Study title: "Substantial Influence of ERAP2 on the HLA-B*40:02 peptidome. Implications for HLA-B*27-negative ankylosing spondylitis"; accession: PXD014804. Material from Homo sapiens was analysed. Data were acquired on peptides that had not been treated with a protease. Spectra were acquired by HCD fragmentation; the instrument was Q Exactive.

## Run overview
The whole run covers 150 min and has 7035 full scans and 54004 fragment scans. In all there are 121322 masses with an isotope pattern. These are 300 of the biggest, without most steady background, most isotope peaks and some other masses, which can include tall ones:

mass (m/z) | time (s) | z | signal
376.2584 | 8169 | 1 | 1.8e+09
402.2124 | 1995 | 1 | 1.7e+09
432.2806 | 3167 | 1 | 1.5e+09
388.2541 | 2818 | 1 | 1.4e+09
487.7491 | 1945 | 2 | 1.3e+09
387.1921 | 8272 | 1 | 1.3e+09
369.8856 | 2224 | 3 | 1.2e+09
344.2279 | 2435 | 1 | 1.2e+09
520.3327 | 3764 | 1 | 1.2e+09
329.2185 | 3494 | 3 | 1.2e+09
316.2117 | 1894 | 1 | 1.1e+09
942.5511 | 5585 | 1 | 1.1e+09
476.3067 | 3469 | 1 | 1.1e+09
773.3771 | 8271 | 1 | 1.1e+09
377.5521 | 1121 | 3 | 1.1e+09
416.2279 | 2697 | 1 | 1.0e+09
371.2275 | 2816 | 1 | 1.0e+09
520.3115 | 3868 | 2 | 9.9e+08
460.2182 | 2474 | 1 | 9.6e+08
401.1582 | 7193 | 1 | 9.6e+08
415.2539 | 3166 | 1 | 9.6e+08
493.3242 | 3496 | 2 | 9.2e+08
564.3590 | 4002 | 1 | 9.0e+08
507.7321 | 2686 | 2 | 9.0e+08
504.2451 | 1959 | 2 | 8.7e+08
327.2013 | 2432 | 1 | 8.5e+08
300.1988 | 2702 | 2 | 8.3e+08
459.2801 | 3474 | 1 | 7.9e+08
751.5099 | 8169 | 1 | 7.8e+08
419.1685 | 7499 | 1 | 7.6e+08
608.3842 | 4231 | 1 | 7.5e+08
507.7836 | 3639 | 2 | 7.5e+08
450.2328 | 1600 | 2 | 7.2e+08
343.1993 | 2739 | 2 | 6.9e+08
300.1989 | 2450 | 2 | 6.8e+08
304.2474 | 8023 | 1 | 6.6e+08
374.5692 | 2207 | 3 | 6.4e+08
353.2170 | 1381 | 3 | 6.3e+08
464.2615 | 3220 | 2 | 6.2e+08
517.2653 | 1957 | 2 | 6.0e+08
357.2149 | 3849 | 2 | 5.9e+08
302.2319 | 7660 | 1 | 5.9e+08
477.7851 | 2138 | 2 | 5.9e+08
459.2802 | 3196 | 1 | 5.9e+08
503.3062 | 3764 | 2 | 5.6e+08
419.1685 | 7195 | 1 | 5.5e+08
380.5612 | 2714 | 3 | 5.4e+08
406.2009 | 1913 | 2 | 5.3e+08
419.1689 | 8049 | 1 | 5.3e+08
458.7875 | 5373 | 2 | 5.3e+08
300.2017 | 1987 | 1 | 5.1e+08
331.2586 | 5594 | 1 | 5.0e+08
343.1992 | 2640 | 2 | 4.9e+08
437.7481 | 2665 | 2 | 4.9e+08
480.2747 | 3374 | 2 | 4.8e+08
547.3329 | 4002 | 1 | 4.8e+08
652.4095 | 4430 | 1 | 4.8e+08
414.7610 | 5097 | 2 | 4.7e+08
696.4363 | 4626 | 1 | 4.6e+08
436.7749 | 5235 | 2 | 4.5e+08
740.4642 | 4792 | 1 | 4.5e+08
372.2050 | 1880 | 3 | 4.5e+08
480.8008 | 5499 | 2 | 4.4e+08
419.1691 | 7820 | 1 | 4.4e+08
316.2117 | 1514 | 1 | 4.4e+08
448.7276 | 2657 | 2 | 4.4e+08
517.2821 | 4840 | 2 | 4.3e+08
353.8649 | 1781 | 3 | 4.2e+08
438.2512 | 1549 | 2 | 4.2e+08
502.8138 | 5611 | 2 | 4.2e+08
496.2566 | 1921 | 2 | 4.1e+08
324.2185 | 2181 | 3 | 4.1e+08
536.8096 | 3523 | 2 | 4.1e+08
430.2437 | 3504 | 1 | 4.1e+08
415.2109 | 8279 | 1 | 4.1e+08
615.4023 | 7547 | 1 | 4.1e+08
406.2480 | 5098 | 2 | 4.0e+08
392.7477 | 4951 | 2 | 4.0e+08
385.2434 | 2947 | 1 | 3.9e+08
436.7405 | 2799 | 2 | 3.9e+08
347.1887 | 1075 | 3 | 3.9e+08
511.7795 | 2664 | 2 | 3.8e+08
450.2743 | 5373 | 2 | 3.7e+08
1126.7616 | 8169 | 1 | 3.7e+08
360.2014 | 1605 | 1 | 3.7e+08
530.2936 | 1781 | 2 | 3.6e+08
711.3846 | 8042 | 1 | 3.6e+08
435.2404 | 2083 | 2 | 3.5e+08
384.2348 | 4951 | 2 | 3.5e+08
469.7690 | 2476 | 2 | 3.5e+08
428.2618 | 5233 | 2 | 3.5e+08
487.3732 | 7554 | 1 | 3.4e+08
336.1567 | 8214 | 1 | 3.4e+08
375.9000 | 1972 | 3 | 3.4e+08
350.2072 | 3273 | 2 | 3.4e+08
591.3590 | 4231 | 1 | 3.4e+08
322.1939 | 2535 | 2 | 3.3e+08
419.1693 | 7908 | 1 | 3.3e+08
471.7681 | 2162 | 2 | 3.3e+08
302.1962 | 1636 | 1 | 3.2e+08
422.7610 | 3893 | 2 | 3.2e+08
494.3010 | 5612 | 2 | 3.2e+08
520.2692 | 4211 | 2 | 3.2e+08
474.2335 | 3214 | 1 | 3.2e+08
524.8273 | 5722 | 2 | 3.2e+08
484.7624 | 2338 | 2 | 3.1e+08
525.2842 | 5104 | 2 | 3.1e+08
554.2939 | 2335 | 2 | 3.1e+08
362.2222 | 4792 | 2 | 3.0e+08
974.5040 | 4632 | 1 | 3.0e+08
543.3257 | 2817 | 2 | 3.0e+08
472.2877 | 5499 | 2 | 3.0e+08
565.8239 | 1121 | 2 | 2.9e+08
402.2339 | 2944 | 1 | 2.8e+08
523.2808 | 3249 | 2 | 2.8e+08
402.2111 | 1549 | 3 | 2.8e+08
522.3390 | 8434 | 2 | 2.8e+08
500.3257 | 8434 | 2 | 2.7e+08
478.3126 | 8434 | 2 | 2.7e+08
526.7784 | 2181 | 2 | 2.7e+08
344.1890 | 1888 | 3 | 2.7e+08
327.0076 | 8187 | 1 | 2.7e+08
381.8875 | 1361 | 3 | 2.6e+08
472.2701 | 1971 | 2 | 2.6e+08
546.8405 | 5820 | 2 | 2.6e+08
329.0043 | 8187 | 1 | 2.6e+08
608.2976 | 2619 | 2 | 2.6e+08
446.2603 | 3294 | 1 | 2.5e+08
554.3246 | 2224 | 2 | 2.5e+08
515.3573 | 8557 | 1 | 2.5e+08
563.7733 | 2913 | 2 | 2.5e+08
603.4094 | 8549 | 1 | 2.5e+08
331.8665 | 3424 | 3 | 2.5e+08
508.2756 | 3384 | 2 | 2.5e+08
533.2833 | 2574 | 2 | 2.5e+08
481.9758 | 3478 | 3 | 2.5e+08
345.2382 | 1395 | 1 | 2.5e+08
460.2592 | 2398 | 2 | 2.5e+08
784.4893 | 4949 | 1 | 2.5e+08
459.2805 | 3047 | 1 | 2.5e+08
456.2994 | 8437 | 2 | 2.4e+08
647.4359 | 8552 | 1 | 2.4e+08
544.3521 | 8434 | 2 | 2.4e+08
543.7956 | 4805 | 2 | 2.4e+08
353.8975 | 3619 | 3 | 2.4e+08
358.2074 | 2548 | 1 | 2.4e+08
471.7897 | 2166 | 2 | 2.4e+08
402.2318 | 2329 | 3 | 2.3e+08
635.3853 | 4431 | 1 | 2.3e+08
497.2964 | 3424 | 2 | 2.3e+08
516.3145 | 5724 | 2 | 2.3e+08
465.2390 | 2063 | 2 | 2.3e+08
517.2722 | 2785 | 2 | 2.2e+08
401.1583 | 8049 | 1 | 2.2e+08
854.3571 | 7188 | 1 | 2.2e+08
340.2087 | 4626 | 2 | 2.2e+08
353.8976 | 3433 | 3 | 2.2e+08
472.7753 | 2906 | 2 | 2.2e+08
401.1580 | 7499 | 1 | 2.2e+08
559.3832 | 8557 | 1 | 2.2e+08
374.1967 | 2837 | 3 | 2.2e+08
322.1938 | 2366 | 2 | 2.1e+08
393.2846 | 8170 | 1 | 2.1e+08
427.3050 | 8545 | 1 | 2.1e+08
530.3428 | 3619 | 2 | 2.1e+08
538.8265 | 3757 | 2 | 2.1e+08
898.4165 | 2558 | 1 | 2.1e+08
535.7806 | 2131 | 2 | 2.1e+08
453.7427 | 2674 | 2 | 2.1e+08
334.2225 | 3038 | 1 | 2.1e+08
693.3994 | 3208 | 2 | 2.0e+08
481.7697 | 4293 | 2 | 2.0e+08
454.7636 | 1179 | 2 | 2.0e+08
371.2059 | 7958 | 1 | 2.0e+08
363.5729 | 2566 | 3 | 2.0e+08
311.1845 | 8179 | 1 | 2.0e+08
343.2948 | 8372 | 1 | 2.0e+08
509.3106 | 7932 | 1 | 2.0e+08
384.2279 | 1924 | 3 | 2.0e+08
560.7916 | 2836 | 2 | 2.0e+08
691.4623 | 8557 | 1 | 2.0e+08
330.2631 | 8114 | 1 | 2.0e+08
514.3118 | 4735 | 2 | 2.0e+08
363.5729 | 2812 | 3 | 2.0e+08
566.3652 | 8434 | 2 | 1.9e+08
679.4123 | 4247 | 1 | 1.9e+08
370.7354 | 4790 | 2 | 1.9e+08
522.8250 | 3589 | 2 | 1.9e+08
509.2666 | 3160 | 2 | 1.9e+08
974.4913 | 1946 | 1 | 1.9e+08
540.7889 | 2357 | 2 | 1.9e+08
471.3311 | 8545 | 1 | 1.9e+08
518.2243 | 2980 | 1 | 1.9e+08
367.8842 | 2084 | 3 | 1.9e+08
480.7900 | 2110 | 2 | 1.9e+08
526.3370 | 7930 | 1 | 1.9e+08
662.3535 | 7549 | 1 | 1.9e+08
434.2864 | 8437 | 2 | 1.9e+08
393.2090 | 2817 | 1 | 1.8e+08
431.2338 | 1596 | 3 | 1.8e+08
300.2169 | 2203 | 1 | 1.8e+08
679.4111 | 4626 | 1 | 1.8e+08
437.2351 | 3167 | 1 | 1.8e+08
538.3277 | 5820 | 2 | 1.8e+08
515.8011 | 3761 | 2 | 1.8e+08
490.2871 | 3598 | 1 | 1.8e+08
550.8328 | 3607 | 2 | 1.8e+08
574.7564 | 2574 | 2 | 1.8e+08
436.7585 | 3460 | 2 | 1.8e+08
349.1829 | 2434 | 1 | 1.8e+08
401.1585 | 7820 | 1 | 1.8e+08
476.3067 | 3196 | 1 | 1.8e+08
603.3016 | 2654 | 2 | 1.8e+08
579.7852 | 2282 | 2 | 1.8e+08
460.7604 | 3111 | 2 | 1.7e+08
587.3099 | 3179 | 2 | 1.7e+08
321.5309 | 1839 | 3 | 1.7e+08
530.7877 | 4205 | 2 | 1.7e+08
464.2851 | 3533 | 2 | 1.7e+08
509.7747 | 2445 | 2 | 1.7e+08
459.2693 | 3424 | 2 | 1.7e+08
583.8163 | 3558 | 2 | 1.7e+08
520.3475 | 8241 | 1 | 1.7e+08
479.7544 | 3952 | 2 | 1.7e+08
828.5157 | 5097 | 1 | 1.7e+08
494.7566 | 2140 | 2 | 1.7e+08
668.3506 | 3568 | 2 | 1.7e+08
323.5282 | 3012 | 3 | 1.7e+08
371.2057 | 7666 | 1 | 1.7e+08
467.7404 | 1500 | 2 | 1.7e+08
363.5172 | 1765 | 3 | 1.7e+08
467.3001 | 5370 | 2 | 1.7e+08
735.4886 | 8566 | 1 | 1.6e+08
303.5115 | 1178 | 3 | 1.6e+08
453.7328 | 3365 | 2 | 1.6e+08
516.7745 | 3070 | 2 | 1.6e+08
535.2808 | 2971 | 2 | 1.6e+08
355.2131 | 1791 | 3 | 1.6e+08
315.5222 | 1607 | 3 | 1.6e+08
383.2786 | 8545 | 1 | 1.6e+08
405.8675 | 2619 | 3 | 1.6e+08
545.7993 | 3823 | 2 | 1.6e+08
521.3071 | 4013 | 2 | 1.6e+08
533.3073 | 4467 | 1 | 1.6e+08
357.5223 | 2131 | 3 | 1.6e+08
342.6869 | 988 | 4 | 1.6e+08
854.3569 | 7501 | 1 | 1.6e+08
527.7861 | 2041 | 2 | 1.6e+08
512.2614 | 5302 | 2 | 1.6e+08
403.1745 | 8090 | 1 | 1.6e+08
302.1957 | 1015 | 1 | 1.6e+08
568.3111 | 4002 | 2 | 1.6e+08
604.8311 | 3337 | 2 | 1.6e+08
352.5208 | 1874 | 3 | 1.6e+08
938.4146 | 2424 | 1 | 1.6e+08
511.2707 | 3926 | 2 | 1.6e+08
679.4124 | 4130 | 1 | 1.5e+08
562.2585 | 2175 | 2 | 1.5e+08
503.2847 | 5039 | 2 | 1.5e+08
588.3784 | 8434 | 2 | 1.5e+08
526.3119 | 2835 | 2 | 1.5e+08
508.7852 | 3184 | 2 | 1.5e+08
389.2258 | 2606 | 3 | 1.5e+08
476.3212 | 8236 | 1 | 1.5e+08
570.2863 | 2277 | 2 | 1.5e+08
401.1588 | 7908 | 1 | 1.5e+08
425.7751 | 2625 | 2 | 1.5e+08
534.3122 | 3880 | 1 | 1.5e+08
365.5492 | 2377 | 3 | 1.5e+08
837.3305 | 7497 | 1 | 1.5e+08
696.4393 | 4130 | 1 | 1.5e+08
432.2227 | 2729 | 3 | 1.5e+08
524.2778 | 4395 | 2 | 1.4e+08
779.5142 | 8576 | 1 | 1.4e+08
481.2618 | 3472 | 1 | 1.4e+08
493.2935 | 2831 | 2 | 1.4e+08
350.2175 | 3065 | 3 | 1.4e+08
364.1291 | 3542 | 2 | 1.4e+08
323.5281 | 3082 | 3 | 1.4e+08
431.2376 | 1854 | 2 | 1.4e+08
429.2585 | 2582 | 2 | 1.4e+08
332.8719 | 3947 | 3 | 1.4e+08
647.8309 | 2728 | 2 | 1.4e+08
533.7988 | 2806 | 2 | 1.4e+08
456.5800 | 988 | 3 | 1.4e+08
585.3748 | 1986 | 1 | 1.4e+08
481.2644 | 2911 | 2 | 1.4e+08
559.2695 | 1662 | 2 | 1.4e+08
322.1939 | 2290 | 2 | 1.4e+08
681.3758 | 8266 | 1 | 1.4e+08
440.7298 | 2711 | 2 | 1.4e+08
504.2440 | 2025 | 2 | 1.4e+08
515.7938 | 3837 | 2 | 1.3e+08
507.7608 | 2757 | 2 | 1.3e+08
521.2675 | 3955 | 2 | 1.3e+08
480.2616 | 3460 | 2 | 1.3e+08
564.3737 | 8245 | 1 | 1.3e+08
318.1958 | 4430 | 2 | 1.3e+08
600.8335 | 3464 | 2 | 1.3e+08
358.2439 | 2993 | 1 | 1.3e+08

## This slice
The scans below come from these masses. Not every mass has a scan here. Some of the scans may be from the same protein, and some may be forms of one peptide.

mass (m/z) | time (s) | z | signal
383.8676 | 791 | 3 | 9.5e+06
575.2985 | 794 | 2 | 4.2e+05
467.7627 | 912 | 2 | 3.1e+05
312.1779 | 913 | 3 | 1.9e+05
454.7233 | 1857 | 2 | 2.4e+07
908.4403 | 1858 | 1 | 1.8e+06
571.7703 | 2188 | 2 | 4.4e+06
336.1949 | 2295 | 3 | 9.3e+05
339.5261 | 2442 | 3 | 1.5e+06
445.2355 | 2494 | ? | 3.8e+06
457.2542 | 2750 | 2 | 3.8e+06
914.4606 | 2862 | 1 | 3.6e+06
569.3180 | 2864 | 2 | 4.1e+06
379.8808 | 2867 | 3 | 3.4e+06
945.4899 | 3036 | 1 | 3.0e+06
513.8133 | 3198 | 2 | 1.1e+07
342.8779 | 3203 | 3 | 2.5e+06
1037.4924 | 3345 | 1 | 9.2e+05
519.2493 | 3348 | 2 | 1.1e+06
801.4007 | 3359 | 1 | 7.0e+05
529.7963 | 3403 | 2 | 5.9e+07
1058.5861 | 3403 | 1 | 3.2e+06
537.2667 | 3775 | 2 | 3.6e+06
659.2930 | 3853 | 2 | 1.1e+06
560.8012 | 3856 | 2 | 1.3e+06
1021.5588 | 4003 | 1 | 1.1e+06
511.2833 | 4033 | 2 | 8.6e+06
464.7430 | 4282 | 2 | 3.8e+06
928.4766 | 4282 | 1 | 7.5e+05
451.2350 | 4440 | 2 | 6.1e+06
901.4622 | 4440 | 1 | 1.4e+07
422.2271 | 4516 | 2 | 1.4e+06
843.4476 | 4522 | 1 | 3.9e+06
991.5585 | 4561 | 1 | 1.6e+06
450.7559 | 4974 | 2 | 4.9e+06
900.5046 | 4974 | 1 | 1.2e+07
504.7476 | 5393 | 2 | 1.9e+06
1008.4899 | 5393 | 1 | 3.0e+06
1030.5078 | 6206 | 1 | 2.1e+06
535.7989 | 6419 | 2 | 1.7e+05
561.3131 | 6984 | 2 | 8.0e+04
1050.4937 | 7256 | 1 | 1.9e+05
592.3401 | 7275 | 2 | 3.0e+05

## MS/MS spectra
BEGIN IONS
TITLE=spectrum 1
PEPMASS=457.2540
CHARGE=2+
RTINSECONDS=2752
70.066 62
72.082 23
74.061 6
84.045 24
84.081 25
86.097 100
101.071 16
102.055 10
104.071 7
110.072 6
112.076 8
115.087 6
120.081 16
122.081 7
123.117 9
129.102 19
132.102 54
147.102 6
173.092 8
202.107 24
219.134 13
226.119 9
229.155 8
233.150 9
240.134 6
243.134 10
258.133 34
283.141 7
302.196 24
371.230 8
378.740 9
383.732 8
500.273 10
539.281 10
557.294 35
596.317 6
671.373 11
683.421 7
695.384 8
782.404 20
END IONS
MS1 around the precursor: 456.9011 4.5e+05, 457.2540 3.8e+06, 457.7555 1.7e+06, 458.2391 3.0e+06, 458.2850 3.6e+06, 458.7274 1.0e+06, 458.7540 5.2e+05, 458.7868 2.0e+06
Ranked matches:
1. KELEGPQI 0.99
Fragment assignments: 86.10 (imm L/I); 70.07 (imm P); 132.10 (y1); 557.29 (b5); 84.08 (imm K-NH3); 84.05 (imm E-H2O); 782.40 (b7); 101.07 (imm Q); 102.06 (imm E); 243.13 (y2-NH3); 539.28 (b5-H2O); 500.27 (b4); 226.12 (int. PQ); 371.23 (b3); 283.14 (int. GPQ); 240.13 (b2-H2O)

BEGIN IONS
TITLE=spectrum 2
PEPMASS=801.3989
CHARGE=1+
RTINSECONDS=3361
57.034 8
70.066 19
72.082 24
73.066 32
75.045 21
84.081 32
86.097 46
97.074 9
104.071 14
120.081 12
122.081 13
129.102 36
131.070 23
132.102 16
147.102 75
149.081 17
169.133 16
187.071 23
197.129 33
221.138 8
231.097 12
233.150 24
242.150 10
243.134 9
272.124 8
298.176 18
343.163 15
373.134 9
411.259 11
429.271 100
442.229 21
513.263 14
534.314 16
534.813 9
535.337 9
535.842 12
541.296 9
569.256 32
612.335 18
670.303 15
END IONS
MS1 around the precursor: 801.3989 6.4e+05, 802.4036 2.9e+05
Ranked matches:
1. GEGEPVTL 0.99
Fragment assignments: 429.27 (y4); 86.10 (imm L/I); 569.26 (b6); 72.08 (imm V); 233.15 (y2); 187.07 (b2); 70.07 (imm P); 298.18 (int. PVT); 132.10 (y1); 670.30 (b7); 411.26 (y4-H2O); 373.13 (b4)

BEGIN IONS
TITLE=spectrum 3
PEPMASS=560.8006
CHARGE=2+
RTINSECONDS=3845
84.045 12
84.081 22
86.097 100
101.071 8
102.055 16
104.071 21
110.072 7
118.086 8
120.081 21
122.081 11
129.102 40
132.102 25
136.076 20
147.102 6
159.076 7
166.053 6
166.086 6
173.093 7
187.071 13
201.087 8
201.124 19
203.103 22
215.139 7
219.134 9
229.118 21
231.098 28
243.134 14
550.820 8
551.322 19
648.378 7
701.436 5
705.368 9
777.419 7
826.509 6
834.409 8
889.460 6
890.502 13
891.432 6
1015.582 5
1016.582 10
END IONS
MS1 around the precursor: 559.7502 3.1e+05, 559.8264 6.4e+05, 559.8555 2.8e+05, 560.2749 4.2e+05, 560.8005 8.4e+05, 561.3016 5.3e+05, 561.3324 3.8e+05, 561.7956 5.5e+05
Ranked matches:
1. TELELQM[Oxidation]KL 0.99
Fragment assignments: 86.10 (imm L/I); 231.10 (b2); 132.10 (y1); 84.08 (imm K-NH3); 203.10 (a2); 102.06 (imm E); 890.50 (y7); 84.05 (imm E-H2O); 101.07 (imm Q); 648.38 (y5); 777.42 (y6); 826.51 (y7-CH4SO)

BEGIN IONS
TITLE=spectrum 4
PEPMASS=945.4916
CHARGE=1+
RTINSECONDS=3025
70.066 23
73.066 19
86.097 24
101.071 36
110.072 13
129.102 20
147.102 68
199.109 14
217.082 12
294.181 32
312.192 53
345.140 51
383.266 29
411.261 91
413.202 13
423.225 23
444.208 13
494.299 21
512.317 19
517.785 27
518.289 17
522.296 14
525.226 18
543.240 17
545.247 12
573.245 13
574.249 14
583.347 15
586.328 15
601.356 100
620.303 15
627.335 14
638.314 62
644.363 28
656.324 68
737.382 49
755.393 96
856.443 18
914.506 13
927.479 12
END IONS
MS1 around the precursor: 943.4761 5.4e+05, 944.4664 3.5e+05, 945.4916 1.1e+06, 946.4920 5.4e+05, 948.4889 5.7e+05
Ranked matches:
1. SEQPTLVTA 0.99
Fragment assignments: 601.36 (y6); 755.39 (b7); 411.26 (int. PTLV); 656.32 (b6); 638.31 (b6-H2O); 312.19 (int. PTL); 345.14 (b3); 737.38 (b7-H2O); 101.07 (imm Q); 294.18 (int. PTL-H2O); 86.10 (imm L/I); 70.07 (imm P); 525.23 (b5-H2O); 856.44 (b8); 543.24 (b5); 583.35 (y6-H2O); 199.11 (int. PT); 927.48 (p-H2O); 217.08 (b2)

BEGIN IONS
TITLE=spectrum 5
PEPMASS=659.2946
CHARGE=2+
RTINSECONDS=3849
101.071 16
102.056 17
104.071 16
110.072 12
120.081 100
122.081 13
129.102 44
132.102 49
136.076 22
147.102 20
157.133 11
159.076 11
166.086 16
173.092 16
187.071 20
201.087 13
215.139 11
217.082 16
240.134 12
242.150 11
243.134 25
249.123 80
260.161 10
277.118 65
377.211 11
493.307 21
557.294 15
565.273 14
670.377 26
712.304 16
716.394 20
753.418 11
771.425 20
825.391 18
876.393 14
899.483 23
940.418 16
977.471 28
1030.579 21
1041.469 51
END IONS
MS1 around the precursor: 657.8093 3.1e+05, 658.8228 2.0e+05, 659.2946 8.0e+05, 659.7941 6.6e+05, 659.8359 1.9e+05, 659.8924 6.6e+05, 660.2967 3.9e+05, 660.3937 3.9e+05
Ranked matches:
1. FETDIM[Oxidation]RNEF 0.99
Fragment assignments: 120.08 (imm F); 249.12 (a2); 277.12 (b2); 1041.47 (y8); 977.47 (y8-CH4SO); 825.39 (y6); 102.06 (imm E); 712.30 (y5); 166.09 (y1); 940.42 (y7); 565.27 (y4)

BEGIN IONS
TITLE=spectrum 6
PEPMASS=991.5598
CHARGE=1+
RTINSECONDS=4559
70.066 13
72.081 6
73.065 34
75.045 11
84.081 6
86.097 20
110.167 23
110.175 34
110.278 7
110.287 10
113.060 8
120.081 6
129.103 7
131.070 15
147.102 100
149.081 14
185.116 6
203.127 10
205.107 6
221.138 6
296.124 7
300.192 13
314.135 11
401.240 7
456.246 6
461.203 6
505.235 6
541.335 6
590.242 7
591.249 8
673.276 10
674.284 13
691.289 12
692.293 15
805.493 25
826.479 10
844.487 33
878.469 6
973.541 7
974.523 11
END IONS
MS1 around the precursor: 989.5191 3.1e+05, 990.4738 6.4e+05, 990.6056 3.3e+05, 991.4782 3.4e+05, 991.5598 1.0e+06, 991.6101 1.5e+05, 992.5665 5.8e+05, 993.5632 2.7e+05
Ranked matches:
1. GEVLGITRF 0.90
Fragment assignments: 805.49 (y7); 86.10 (imm L/I); 974.52 (p-NH3); 826.48 (b8); 973.54 (p-H2O); 120.08 (imm F); 456.25 (b5); 72.08 (imm V)

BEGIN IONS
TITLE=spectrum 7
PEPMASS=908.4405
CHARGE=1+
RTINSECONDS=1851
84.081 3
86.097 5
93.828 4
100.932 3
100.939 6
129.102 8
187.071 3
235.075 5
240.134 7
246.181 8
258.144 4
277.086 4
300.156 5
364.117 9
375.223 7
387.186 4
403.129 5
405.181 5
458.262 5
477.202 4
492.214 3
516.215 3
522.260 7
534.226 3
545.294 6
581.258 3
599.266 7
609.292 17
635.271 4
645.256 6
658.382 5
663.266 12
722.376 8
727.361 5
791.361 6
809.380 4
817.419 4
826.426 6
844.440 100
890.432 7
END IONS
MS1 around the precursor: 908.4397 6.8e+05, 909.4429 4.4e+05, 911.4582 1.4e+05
Ranked matches:
1. GEISM[Oxidation]EKV 0.99
Fragment assignments: 844.44 (p-CH4SO); 609.29 (y5); 663.27 (b6); 364.12 (int. SM[Oxidation]E); 722.38 (y6); 246.18 (y2); 890.43 (p-H2O); 522.26 (y4); 375.22 (y3); 599.27 (b6-CH4SO); 545.29 (y5-CH4SO); 645.26 (b6-H2O); 791.36 (b7); 727.36 (b7-CH4SO); 405.18 (int. M[Oxidation]EK); 300.16 (b3); 86.10 (imm L/I); 458.26 (y4-CH4SO); 658.38 (y6-CH4SO); 635.27 (a6); 387.19 (b4); 477.20 (int. EISM[Oxidation]); 516.22 (b5-H2O); 534.23 (b5); 84.08 (imm K-NH3); 492.21 (int. SM[Oxidation]EK); 187.07 (b2)

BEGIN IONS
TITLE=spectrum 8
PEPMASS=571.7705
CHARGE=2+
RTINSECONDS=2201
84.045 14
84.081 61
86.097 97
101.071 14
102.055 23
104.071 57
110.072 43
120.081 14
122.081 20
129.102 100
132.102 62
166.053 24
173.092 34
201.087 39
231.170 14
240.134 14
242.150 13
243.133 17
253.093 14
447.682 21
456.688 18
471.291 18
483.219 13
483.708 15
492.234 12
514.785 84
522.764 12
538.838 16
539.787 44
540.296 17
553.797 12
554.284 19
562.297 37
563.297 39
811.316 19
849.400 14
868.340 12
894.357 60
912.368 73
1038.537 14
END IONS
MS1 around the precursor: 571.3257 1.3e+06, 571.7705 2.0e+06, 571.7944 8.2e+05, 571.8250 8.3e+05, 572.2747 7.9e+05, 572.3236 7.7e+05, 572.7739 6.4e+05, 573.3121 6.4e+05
Ranked matches:
1. AETEHENTVL 0.90
Fragment assignments: 86.10 (imm L/I); 912.37 (b8); 132.10 (y1); 894.36 (b8-H2O); 110.07 (imm H); 201.09 (b2); 173.09 (a2); 102.06 (imm E); 447.68 (b8-H2O^2+); 811.32 (b7); 456.69 (b8^2+); 231.17 (y2); 84.05 (imm E-H2O)

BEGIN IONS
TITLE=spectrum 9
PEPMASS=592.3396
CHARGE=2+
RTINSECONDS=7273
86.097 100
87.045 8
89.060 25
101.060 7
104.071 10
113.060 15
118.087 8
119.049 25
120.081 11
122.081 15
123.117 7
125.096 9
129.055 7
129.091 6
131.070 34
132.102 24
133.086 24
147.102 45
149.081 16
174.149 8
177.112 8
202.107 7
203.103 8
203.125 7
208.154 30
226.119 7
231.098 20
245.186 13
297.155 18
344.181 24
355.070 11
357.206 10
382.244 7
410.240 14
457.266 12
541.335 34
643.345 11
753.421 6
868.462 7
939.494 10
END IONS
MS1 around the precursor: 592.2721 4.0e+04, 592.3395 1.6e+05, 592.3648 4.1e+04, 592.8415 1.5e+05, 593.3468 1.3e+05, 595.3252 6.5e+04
Ranked matches:
1. TELLWPGAALL 0.99
Fragment assignments: 86.10 (imm L/I); 541.34 (y6); 132.10 (y1); 344.18 (b3); 231.10 (b2); 297.16 (int. PGAA); 410.24 (int. PGAAL); 245.19 (y2); 457.27 (b4); 643.35 (b5); 939.49 (b9); 203.10 (a2); 226.12 (int. PGA); 868.46 (b8)

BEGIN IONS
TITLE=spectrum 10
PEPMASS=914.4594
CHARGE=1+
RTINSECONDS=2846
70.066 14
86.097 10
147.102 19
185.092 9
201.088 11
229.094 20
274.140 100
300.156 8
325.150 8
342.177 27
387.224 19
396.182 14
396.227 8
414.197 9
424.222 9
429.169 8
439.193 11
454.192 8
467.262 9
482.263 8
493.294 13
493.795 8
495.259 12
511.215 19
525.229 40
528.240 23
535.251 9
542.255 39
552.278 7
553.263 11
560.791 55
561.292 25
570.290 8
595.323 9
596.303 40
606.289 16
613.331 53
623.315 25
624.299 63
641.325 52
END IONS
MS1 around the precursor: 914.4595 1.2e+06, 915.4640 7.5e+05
Ranked matches:
1. AEVNGGLPSA 0.99
Fragment assignments: 274.14 (y3); 624.30 (b7-NH3); 613.33 (a7); 641.33 (b7); 342.18 (int. NGGL); 623.32 (b7-H2O); 528.24 (b6); 229.09 (int. NGG); 387.22 (y4); 511.22 (b6-NH3); 70.07 (imm P); 201.09 (b2); 86.10 (imm L/I); 185.09 (int. PS); 414.20 (b4); 300.16 (b3); 454.19 (b5-NH3)

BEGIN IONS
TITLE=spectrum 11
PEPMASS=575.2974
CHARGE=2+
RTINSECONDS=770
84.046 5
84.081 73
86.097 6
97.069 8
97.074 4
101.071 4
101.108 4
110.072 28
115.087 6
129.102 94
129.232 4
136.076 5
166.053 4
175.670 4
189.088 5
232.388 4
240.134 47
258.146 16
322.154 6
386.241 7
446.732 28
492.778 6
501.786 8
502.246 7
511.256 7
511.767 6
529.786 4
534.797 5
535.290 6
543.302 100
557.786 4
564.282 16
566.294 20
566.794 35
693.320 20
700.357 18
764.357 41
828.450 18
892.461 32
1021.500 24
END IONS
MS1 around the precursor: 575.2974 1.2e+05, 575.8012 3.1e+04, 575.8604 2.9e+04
Ranked matches:
1. KEKAEIERM[Oxidation] 0.90
Fragment assignments: 543.30 (p-CH4SO^2+); 84.08 (imm K-NH3); 240.13 (b2-H2O); 764.36 (y6); 566.79 (p-NH3^2+); 892.46 (y7); 446.73 (y7^2+); 1021.50 (y8); 693.32 (y5); 566.29 (p-H2O^2+); 828.45 (b7); 564.28 (y4); 258.15 (b2); 386.24 (b3); 502.25 (y8-H2O^2+); 511.26 (y8^2+); 86.10 (imm L/I); 322.15 (y2); 492.78 (b8^2+); 84.05 (imm E-H2O); 101.11 (a1); 166.05 (y1)

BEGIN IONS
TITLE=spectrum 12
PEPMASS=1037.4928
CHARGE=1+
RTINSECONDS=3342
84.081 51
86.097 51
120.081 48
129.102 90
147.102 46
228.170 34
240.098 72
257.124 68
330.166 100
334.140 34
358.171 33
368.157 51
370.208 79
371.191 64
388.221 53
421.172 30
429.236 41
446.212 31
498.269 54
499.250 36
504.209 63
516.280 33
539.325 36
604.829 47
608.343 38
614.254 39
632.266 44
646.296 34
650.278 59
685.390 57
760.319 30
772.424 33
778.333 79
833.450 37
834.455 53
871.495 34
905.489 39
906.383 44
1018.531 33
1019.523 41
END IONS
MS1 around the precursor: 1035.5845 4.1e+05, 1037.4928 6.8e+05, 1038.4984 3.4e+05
Ranked matches:
1. ADFSTQQQL 0.99
Fragment assignments: 370.21 (y3-H2O); 778.33 (b7); 504.21 (b5-H2O); 650.28 (b6); 498.27 (y4-H2O); 388.22 (y3); 86.10 (imm L/I); 120.08 (imm F); 632.27 (b6-H2O); 906.38 (b8); 499.25 (y4-NH3); 334.14 (b3); 516.28 (y4); 358.17 (int. TQQ); 760.32 (b7-H2O); 421.17 (b4)

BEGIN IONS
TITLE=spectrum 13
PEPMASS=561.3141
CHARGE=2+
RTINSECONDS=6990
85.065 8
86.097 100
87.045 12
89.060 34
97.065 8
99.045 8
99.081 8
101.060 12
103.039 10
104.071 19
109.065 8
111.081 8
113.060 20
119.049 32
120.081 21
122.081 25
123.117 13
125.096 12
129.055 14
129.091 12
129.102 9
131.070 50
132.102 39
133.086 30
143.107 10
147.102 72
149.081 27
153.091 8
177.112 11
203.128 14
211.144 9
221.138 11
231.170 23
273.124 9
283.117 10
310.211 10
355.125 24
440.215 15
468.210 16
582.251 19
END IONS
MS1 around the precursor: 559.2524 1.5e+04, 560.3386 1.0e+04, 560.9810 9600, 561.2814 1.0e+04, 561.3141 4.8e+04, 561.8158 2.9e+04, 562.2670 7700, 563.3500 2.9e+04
Ranked matches:
1. [Gln->pyro-Glu]-QENLNPLVVL 0.99
Fragment assignments: 86.10 (imm L/I); 132.10 (y1); 355.13 (b3); 231.17 (y2); 582.25 (b5); 468.21 (b4); 440.22 (a4); 310.21 (int. PLV)

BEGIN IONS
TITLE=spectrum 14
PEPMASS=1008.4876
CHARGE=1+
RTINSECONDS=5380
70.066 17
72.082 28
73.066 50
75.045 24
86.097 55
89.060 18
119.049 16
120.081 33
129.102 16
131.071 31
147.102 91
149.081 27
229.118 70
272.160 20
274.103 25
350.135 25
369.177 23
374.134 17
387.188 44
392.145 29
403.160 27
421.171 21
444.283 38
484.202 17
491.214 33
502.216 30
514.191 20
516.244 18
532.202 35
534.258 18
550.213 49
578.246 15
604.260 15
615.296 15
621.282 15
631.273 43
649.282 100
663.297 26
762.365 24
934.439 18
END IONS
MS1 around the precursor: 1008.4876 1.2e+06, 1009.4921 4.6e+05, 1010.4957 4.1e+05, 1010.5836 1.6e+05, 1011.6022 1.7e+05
Ranked matches:
1. VEFDSAIDL 0.95
Fragment assignments: 649.28 (b6); 229.12 (b2); 86.10 (imm L/I); 387.19 (int. DSAI); 631.27 (b6-H2O); 120.08 (imm F); 491.21 (b4); 392.15 (int. EFD); 72.08 (imm V); 350.14 (int. FDS); 274.10 (int. DSA); 762.37 (b7); 421.17 (int. FDSA); 272.16 (int. SAI); 374.13 (int. EFD-H2O); 615.30 (y6-H2O); 578.25 (b5)

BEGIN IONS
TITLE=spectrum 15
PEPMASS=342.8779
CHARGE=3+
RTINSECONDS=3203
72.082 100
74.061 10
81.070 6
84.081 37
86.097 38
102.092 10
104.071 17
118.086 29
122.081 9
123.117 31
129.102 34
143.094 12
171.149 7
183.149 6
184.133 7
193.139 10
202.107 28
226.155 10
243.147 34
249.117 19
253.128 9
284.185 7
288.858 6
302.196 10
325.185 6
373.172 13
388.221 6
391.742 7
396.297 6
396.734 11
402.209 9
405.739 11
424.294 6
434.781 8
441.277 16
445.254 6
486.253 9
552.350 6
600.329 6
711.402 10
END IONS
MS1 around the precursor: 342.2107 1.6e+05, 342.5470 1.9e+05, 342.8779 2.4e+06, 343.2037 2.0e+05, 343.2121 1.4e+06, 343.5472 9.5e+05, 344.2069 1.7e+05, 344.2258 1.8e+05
Ranked matches:
1. KEDLPKVVV 0.99
Fragment assignments: 72.08 (imm V); 86.10 (imm L/I); 84.08 (imm K-NH3); 118.09 (y1); 373.17 (b3); 405.74 (b7^2+); 396.73 (b7-H2O^2+); 711.40 (b6); 486.25 (b4); 424.29 (int. PKVV)

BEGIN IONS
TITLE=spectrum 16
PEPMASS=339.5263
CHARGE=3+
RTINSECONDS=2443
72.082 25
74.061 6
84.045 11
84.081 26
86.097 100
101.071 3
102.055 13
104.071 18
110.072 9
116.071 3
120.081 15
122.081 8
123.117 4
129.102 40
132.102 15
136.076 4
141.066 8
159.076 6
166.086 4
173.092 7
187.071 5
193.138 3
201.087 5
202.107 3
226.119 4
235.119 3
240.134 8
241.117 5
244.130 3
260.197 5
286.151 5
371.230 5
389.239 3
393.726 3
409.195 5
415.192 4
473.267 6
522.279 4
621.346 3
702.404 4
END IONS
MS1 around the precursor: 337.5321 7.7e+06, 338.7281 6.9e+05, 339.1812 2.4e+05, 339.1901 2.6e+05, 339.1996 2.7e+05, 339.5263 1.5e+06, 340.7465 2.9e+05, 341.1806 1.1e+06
Ranked matches:
1. ADKAELEKL 0.99
Fragment assignments: 86.10 (imm L/I); 84.08 (imm K-NH3); 132.10 (y1); 102.06 (imm E); 84.05 (imm E-H2O); 159.08 (a2); 473.27 (y8^2+); 187.07 (b2); 260.20 (y2); 371.23 (y3-H2O); 702.40 (y6); 389.24 (y3)

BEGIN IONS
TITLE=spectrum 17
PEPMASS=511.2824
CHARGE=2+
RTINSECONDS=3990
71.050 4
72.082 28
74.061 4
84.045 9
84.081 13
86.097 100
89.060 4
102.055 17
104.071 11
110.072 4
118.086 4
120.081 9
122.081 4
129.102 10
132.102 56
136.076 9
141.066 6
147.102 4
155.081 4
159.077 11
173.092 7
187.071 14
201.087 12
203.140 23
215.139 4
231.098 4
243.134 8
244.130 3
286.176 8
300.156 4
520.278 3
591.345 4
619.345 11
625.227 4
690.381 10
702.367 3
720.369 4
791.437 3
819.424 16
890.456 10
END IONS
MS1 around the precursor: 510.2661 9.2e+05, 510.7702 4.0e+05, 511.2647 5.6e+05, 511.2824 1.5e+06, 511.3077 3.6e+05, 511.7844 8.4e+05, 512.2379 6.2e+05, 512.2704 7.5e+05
Ranked matches:
1. KDLYVAEAL 0.99
Fragment assignments: 86.10 (imm L/I); 132.10 (y1); 72.08 (imm V); 203.14 (y2); 102.06 (imm E); 819.42 (b7); 84.08 (imm K-NH3); 201.09 (int. AE); 619.35 (b5); 690.38 (b6); 890.46 (b8); 84.05 (imm E-H2O); 136.08 (imm Y); 173.09 (int. AE-CO); 300.16 (int. VAE); 520.28 (b4); 244.13 (b2)

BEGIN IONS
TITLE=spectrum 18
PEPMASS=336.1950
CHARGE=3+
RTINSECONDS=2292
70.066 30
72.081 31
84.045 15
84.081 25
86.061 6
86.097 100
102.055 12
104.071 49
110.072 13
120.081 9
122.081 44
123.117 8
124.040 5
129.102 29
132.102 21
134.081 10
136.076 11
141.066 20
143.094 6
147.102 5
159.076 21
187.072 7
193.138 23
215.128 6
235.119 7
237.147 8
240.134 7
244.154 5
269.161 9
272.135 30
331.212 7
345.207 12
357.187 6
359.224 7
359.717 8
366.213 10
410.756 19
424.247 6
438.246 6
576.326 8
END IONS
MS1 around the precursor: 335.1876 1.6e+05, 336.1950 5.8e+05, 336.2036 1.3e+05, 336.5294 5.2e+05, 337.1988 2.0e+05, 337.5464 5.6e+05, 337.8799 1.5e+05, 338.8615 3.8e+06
Ranked matches:
1. RDQKLPHL 0.80
2. RSPTKAPHL 0.05
Fragment assignments (best match): 86.10 (imm L/I); 272.14 (b2); 70.07 (imm P); 84.08 (imm K-NH3); 132.10 (y1); 84.05 (imm Q-NH3); 110.07 (imm H); 366.21 (y3); 269.16 (y2); 359.72 (y6-NH3^2+); 438.25 (b7^2+)

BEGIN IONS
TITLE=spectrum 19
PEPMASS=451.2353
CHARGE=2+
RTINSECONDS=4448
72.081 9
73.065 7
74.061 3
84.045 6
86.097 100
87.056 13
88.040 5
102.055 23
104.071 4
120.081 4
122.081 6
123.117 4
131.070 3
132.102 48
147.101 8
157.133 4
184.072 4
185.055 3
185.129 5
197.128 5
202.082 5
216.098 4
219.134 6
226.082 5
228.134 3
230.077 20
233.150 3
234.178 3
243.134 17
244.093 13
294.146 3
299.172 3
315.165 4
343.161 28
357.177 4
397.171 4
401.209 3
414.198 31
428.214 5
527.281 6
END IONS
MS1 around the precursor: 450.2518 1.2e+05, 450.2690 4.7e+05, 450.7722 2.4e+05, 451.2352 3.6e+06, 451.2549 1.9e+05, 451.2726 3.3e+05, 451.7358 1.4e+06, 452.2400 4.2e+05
Ranked matches:
1. NDIAINEL 0.99
Fragment assignments: 86.10 (imm L/I); 132.10 (y1); 414.20 (b4); 343.16 (b3); 102.06 (imm E); 230.08 (b2); 243.13 (y2-H2O); 244.09 (int. NE); 87.06 (a1); 84.05 (imm E-H2O); 527.28 (b5); 185.13 (int. IA); 226.08 (int. NE-H2O); 88.04 (imm D); 202.08 (a2); 428.21 (int. AINE); 315.17 (a3); 397.17 (b4-NH3); 357.18 (y3-H2O); 157.13 (int. IA-CO); 216.10 (int. NE-CO); 228.13 (int. IN); 299.17 (int. AIN)

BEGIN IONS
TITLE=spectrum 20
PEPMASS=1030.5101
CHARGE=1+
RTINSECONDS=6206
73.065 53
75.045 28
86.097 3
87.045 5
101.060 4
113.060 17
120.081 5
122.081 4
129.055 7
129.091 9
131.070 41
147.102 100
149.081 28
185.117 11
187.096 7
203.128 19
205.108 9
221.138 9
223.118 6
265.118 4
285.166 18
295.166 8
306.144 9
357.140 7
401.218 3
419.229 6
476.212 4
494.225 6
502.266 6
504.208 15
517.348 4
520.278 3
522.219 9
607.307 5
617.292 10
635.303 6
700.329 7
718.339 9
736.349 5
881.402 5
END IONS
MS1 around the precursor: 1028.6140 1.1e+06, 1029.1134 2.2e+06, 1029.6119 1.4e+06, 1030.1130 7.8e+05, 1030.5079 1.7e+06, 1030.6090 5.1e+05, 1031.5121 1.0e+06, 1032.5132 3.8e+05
Ranked matches:
1. SETGFLTYL 0.90
Fragment assignments: 504.21 (b5-H2O); 617.29 (b6-H2O); 718.34 (b7-H2O); 522.22 (b5); 295.17 (y2); 357.14 (b4-H2O); 635.30 (b6); 494.23 (a5); 736.35 (b7); 881.40 (b8-H2O); 607.31 (a6); 120.08 (imm F); 86.10 (imm L/I)

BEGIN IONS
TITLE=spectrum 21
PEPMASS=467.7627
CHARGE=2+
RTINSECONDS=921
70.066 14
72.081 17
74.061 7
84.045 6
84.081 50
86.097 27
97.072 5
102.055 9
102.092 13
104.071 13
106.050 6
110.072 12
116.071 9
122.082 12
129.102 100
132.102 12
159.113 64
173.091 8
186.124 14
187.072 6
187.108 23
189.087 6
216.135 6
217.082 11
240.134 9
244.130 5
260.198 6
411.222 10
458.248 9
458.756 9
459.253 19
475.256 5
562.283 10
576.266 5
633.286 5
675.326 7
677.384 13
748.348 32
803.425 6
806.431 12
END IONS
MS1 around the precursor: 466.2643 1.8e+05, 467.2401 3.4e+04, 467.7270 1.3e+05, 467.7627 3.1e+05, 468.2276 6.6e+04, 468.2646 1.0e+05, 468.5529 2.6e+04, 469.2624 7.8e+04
Ranked matches:
1. KEATSTGKL 0.85
2. KESSDKKI 0.15
Fragment assignments (best match): 84.08 (imm K-NH3); 86.10 (imm L/I); 459.25 (p-NH3^2+); 677.38 (y7); 806.43 (y8); 132.10 (y1); 458.76 (p-H2O^2+); 240.13 (b2-H2O); 102.06 (imm E); 675.33 (b7); 74.06 (imm T); 803.43 (b8); 84.05 (imm E-H2O); 260.20 (y2)

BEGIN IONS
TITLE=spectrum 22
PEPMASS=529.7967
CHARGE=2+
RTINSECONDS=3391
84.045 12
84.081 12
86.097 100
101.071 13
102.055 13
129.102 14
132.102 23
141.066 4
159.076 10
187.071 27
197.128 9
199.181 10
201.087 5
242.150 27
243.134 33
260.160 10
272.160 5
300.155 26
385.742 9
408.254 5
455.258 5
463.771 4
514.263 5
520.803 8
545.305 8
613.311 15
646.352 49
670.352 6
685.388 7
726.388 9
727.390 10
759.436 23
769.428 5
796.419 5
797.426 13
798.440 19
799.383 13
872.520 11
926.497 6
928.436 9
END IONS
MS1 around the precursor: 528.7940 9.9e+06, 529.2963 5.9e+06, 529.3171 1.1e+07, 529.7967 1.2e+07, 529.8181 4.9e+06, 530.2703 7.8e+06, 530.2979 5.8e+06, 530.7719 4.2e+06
Ranked matches:
1. ADLITERQL 0.80
2. GELITQREL 0.10
Fragment assignments (best match): 86.10 (imm L/I); 646.35 (y5); 243.13 (y2-NH3); 242.15 (y2-H2O); 187.07 (b2); 300.16 (b3); 132.10 (y1); 759.44 (y6); 102.06 (imm E); 101.07 (imm Q); 84.05 (imm E-H2O); 872.52 (y7); 159.08 (a2); 260.16 (y2); 545.31 (y4); 272.16 (a3)

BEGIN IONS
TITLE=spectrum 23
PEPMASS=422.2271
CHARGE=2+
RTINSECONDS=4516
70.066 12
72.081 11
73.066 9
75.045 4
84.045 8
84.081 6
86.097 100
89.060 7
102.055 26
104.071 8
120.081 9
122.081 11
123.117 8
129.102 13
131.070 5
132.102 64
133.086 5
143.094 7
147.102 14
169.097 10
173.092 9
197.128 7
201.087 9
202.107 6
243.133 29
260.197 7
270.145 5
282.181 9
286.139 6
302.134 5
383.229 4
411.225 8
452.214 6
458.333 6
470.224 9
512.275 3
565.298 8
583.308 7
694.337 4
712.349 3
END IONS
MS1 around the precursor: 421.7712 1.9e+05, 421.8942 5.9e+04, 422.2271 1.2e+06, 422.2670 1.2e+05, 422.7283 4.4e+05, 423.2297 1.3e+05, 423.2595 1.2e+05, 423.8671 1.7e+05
Ranked matches:
1. AETPALEL 0.90
2. KPEDLEL 0.05
Fragment assignments (best match): 86.10 (imm L/I); 132.10 (y1); 243.13 (y2-H2O); 102.06 (imm E); 70.07 (imm P); 169.10 (int. PA); 201.09 (b2); 282.18 (int. PAL); 470.22 (b5); 173.09 (a2); 411.23 (int. PALE); 84.05 (imm E-H2O); 565.30 (b6-H2O); 583.31 (b6); 452.21 (b5-H2O); 302.13 (b3); 270.15 (int. TPA); 694.34 (b7-H2O); 383.23 (int. TPAL); 712.35 (b7)

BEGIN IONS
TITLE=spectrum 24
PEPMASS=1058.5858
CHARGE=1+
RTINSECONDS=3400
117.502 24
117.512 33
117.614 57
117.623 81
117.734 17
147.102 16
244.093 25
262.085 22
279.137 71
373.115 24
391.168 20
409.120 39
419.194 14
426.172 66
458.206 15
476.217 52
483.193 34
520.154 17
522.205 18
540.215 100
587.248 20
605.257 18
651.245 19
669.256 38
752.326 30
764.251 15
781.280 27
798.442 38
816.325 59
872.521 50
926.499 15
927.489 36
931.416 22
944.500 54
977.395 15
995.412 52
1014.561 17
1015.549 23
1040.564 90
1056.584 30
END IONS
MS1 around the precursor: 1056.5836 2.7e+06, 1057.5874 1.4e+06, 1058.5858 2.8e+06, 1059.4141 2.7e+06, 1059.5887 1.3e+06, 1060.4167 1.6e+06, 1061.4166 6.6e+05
Ranked matches:
1. GELITQREL 0.90
Fragment assignments: 1040.56 (p-H2O); 872.52 (y7); 798.44 (b7); 927.49 (b8)

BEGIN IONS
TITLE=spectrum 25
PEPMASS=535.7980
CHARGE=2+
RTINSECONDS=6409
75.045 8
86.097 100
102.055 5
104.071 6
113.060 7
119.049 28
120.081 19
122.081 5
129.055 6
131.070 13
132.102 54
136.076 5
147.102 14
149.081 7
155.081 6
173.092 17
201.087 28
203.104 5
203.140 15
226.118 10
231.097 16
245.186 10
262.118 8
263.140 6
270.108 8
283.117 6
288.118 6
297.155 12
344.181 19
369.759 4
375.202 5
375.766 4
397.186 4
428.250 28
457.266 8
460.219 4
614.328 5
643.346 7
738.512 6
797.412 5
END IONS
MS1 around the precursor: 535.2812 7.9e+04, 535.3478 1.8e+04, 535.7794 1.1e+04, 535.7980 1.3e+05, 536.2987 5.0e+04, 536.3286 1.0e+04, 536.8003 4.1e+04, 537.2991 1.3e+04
Against scan 9, the neutral mass is about 113.08 Da lighter. The peaks in common include scan 9's b2, b3, b4, b5 and y1. Shifted by that mass: that scan's y6 to 428.25 (y5 here).
Ranked matches:
1. TELLWPGAAL 0.99
Fragment assignments: 86.10 (imm L/I); 132.10 (y1); 428.25 (y5); 344.18 (b3); 231.10 (b2); 203.14 (y2); 297.16 (int. PGAA); 226.12 (int. PGA); 457.27 (b4); 643.35 (b5); 155.08 (int. PG); 797.41 (b7); 102.06 (imm E); 614.33 (y6); 203.10 (a2)

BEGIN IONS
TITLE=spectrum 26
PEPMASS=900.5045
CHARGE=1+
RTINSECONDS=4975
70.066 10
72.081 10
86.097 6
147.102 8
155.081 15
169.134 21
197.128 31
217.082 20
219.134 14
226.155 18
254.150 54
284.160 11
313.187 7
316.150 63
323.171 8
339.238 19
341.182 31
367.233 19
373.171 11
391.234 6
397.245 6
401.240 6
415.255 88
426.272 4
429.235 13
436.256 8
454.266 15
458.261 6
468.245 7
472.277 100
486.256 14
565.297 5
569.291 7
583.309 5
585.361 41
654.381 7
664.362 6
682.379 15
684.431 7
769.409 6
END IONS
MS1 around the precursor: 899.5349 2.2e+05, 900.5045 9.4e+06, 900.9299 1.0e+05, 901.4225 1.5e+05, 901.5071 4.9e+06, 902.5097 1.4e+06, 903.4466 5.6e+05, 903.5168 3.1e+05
Ranked matches:
1. SEVIGPVSL 0.99
Fragment assignments: 472.28 (y5); 415.26 (y4); 316.15 (b3); 254.15 (int. GPV); 585.36 (y6); 197.13 (int. PV); 341.18 (int. GPVS); 169.13 (int. PV-CO); 217.08 (b2); 367.23 (int. VIGP); 454.27 (y5-H2O); 155.08 (int. GP); 682.38 (b7); 486.26 (b5); 219.13 (y2); 429.24 (b4); 284.16 (int. PVS); 72.08 (imm V); 70.07 (imm P); 654.38 (a7); 468.25 (b5-H2O); 684.43 (y7); 664.36 (b7-H2O); 86.10 (imm L/I); 458.26 (a5); 769.41 (b8); 401.24 (a4); 397.25 (y4-H2O); 583.31 (b6); 565.30 (b6-H2O)

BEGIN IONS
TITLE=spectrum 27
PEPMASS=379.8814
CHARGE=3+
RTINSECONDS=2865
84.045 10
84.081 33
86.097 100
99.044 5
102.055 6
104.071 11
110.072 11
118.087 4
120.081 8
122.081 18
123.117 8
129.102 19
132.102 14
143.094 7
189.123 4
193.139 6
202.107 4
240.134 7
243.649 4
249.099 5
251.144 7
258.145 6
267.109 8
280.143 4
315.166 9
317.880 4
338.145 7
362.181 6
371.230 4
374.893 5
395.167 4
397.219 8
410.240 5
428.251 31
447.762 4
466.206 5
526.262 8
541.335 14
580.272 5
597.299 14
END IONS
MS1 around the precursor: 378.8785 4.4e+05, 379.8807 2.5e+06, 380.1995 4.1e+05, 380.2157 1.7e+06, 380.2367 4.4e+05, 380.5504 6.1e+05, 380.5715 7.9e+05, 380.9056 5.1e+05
Ranked matches:
1. KELGLAEHQL 0.99
Fragment assignments: 86.10 (imm L/I); 84.08 (imm K-NH3); 428.25 (b4); 132.10 (y1); 541.34 (b5); 597.30 (y5); 110.07 (imm H); 84.05 (imm E-H2O); 267.11 (int. EH); 397.22 (y3); 526.26 (y4); 338.15 (int. AEH); 240.13 (b2-H2O); 102.06 (imm E); 258.15 (b2); 580.27 (y5-NH3); 249.10 (int. EH-H2O); 466.21 (int. AEHQ); 410.24 (b4-H2O); 371.23 (b3); 395.17 (int. EHQ)

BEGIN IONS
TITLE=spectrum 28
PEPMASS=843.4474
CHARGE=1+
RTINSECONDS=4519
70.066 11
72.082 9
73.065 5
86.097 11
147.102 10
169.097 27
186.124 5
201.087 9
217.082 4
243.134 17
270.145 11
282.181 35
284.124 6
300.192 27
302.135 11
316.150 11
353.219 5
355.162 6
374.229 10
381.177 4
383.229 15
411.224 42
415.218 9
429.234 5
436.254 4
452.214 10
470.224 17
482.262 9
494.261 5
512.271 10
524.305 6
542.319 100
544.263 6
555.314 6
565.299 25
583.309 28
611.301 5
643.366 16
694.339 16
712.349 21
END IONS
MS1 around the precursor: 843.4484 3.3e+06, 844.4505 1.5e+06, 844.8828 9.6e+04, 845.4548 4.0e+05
The same neutral mass as scan 23, at another charge and at about the same time. The peaks in common include that scan's b2, b3, b5, b6 and b7.
Ranked matches:
1. AETPALEL 0.99
Fragment assignments: 542.32 (y5); 411.22 (int. PALE); 282.18 (int. PAL); 583.31 (b6); 169.10 (int. PA); 565.30 (b6-H2O); 712.35 (b7); 243.13 (y2-H2O); 470.22 (b5); 694.34 (b7-H2O); 643.37 (y6); 383.23 (int. TPAL); 86.10 (imm L/I); 70.07 (imm P); 302.14 (b3); 270.15 (int. TPA); 452.21 (b5-H2O); 374.23 (y3); 201.09 (b2); 555.31 (a6); 524.31 (y5-H2O); 381.18 (b4-H2O)

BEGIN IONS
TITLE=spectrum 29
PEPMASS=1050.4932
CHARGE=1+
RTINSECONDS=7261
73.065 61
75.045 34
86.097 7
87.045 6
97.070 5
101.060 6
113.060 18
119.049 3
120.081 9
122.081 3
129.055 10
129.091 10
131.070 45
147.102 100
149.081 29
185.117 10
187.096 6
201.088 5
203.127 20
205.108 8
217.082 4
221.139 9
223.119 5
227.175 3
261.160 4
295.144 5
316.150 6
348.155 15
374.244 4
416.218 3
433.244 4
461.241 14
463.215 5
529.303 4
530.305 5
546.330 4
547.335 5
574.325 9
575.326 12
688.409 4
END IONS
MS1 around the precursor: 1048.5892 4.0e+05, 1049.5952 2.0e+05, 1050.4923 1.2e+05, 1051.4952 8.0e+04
Ranked matches:
1. SEVFFFAGF 0.65
Fragment assignments: 120.08 (imm F); 316.15 (b3); 463.22 (b4); 217.08 (b2)

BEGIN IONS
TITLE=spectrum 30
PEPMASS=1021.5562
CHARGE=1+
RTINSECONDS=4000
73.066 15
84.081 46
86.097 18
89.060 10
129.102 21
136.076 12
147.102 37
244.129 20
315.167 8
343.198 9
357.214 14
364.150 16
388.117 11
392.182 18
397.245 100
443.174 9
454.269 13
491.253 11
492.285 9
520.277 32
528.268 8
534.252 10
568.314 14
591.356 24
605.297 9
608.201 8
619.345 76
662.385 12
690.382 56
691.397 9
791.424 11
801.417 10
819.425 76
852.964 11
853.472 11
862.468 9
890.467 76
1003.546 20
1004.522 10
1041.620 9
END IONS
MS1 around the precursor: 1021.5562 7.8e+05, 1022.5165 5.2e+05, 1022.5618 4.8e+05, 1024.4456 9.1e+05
The same neutral mass as scan 17, at another charge and at about the same time. Shared peaks include scan 17's b2, b4, b5, b6, b7 and b8.
Ranked matches:
1. KDLYVAEAL 0.99
Fragment assignments: 619.35 (b5); 819.43 (b7); 890.47 (b8); 690.38 (b6); 84.08 (imm K-NH3); 520.28 (b4); 244.13 (b2); 1003.55 (p-H2O); 392.18 (int. DLY); 86.10 (imm L/I); 357.21 (b3); 136.08 (imm Y); 662.39 (a6); 491.25 (int. DLYV); 1004.52 (p-NH3); 801.42 (b7-H2O); 862.47 (a8); 492.29 (a4)

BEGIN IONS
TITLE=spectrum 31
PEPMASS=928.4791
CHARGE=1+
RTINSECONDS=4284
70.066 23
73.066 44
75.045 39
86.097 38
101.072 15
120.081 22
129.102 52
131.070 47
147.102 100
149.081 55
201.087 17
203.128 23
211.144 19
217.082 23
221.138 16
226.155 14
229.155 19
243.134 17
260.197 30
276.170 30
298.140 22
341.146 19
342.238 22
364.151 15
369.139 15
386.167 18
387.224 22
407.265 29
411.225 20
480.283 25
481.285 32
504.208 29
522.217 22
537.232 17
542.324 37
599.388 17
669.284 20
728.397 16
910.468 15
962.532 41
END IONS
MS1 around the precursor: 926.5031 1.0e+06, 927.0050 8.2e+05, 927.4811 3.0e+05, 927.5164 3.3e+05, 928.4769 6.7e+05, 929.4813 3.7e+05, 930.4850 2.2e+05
Ranked matches:
1. AEYSAFKL 0.99
Fragment assignments: 86.10 (imm L/I); 260.20 (y2); 504.21 (b5-H2O); 407.27 (y3); 120.08 (imm F); 522.22 (b5); 669.28 (b6); 201.09 (b2); 728.40 (y6); 910.47 (p-H2O); 364.15 (b3)

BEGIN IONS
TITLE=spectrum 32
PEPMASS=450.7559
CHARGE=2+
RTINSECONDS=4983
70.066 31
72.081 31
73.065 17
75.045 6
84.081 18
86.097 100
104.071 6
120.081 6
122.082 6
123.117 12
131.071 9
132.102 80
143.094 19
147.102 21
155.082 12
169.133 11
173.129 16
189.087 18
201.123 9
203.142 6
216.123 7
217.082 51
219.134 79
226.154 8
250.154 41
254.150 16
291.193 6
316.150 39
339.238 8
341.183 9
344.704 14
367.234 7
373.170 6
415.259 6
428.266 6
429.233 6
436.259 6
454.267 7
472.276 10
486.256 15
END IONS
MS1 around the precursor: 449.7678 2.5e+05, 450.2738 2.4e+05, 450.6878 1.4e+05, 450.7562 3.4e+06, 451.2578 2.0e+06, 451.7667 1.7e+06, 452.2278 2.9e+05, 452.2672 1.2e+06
Same neutral mass as scan 26, in a different charge state and at about the same time. Shared peaks include that scan's b2, b3, b4, b5, y2, y4 and y5.
Ranked matches:
1. SEVIGPVSL 0.99
Fragment assignments: 86.10 (imm L/I); 132.10 (y1); 219.13 (y2); 217.08 (b2); 316.15 (b3); 70.07 (imm P); 72.08 (imm V); 189.09 (a2); 254.15 (int. GPV); 486.26 (b5); 155.08 (int. GP); 472.28 (y5); 341.18 (int. GPVS); 201.12 (y2-H2O); 367.23 (int. VIGP); 454.27 (y5-H2O); 429.23 (b4); 415.26 (y4)

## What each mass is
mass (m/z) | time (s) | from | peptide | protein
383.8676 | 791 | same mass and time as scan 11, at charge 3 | KEKAEIERM[Oxidation] | MFAP1
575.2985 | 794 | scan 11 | KEKAEIERM[Oxidation] | MFAP1
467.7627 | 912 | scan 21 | KEATSTGKL | CCDC47
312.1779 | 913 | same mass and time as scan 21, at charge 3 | KEATSTGKL | CCDC47
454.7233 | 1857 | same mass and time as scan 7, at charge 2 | GEISM[Oxidation]EKV | MFAP1
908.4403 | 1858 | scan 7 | GEISM[Oxidation]EKV | MFAP1
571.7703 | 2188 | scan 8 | AETEHENTVL | ODF2
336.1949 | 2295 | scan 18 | RDQKLPHL (uncertain) | GART, if the peptide is right
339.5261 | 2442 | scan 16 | ADKAELEKL | RANGAP1
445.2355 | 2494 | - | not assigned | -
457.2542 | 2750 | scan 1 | KELEGPQI | GGA3
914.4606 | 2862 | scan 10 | AEVNGGLPSA | TCF3
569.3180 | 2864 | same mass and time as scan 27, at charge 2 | KELGLAEHQL | INTS11
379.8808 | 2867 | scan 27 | KELGLAEHQL | INTS11
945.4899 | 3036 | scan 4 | SEQPTLVTA | WDR75
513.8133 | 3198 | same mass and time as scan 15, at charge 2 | KEDLPKVVV | POLR3A
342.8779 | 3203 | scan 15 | KEDLPKVVV | POLR3A
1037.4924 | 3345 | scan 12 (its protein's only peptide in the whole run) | ADFSTQQQL | MICAL3 (rests on one peptide)
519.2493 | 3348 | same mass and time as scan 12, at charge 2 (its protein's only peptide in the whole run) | ADFSTQQQL | MICAL3 (rests on one peptide)
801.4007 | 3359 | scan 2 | GEGEPVTL | STAG1
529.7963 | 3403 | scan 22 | ADLITERQL (uncertain) | -
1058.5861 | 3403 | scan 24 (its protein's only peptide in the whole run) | GELITQREL | PHB1 (rests on one peptide)
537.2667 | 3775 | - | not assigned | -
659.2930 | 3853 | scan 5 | FETDIM[Oxidation]RNEF | BCAS2
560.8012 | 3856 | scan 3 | TELELQM[Oxidation]KL | WDR75
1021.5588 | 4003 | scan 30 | KDLYVAEAL | ODF2
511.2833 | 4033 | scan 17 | KDLYVAEAL | ODF2
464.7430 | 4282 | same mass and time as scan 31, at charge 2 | AEYSAFKL | ODF2
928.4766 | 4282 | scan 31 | AEYSAFKL | ODF2
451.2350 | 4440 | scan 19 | NDIAINEL | PSMD7
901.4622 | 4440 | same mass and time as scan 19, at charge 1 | NDIAINEL | PSMD7
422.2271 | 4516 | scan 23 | AETPALEL | NELFB
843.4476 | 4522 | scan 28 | AETPALEL | NELFB
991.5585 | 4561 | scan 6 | GEVLGITRF | POLR3A
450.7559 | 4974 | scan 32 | SEVIGPVSL | ERCC5
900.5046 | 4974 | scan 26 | SEVIGPVSL | ERCC5
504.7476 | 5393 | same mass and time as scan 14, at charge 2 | VEFDSAIDL | GART
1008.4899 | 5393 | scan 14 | VEFDSAIDL | GART
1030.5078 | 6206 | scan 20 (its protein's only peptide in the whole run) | SETGFLTYL | WDR46 (rests on one peptide)
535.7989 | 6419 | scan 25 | TELLWPGAAL | LAT2
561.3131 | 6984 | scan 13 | [Gln->pyro-Glu]-QENLNPLVVL | POLR3A
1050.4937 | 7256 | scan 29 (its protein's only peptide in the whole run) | SEVFFFAGF (uncertain) | MT-CO3, if the peptide is right (rests on one peptide)
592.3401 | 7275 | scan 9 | TELLWPGAALL | LAT2

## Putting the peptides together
- Scans 3 and 4: 2 peptides of WD repeat-containing protein 75 (WDR75, Q8IWA0). These scans cover residues 413-421 and 456-464 of its 830 residues.
- Scans 6, 13 and 15: 3 peptides of DNA-directed RNA polymerase III subunit RPC1 (POLR3A, O14802). These scans cover residues 215-224, 1193-1201 and 1298-1306 of its 1390 residues.
- Scans 7 and 11: 2 peptides of Microfibrillar-associated protein 1 (MFAP1, P55081). These scans cover residues 27-34 and 299-307 of its 439 residues.
- Scans 8, 17, 30 and 31: 3 peptides of Outer dense fiber protein 2 (ODF2, Q5BJF6). These scans cover residues 170-179, 430-438 and 499-506 of its 829 residues.
- Scans 9 and 25: 2 peptides of Linker for activation of T-cells family member 2 (LAT2, Q9GZY6). These scans cover residues 5-15 of its 243 residues.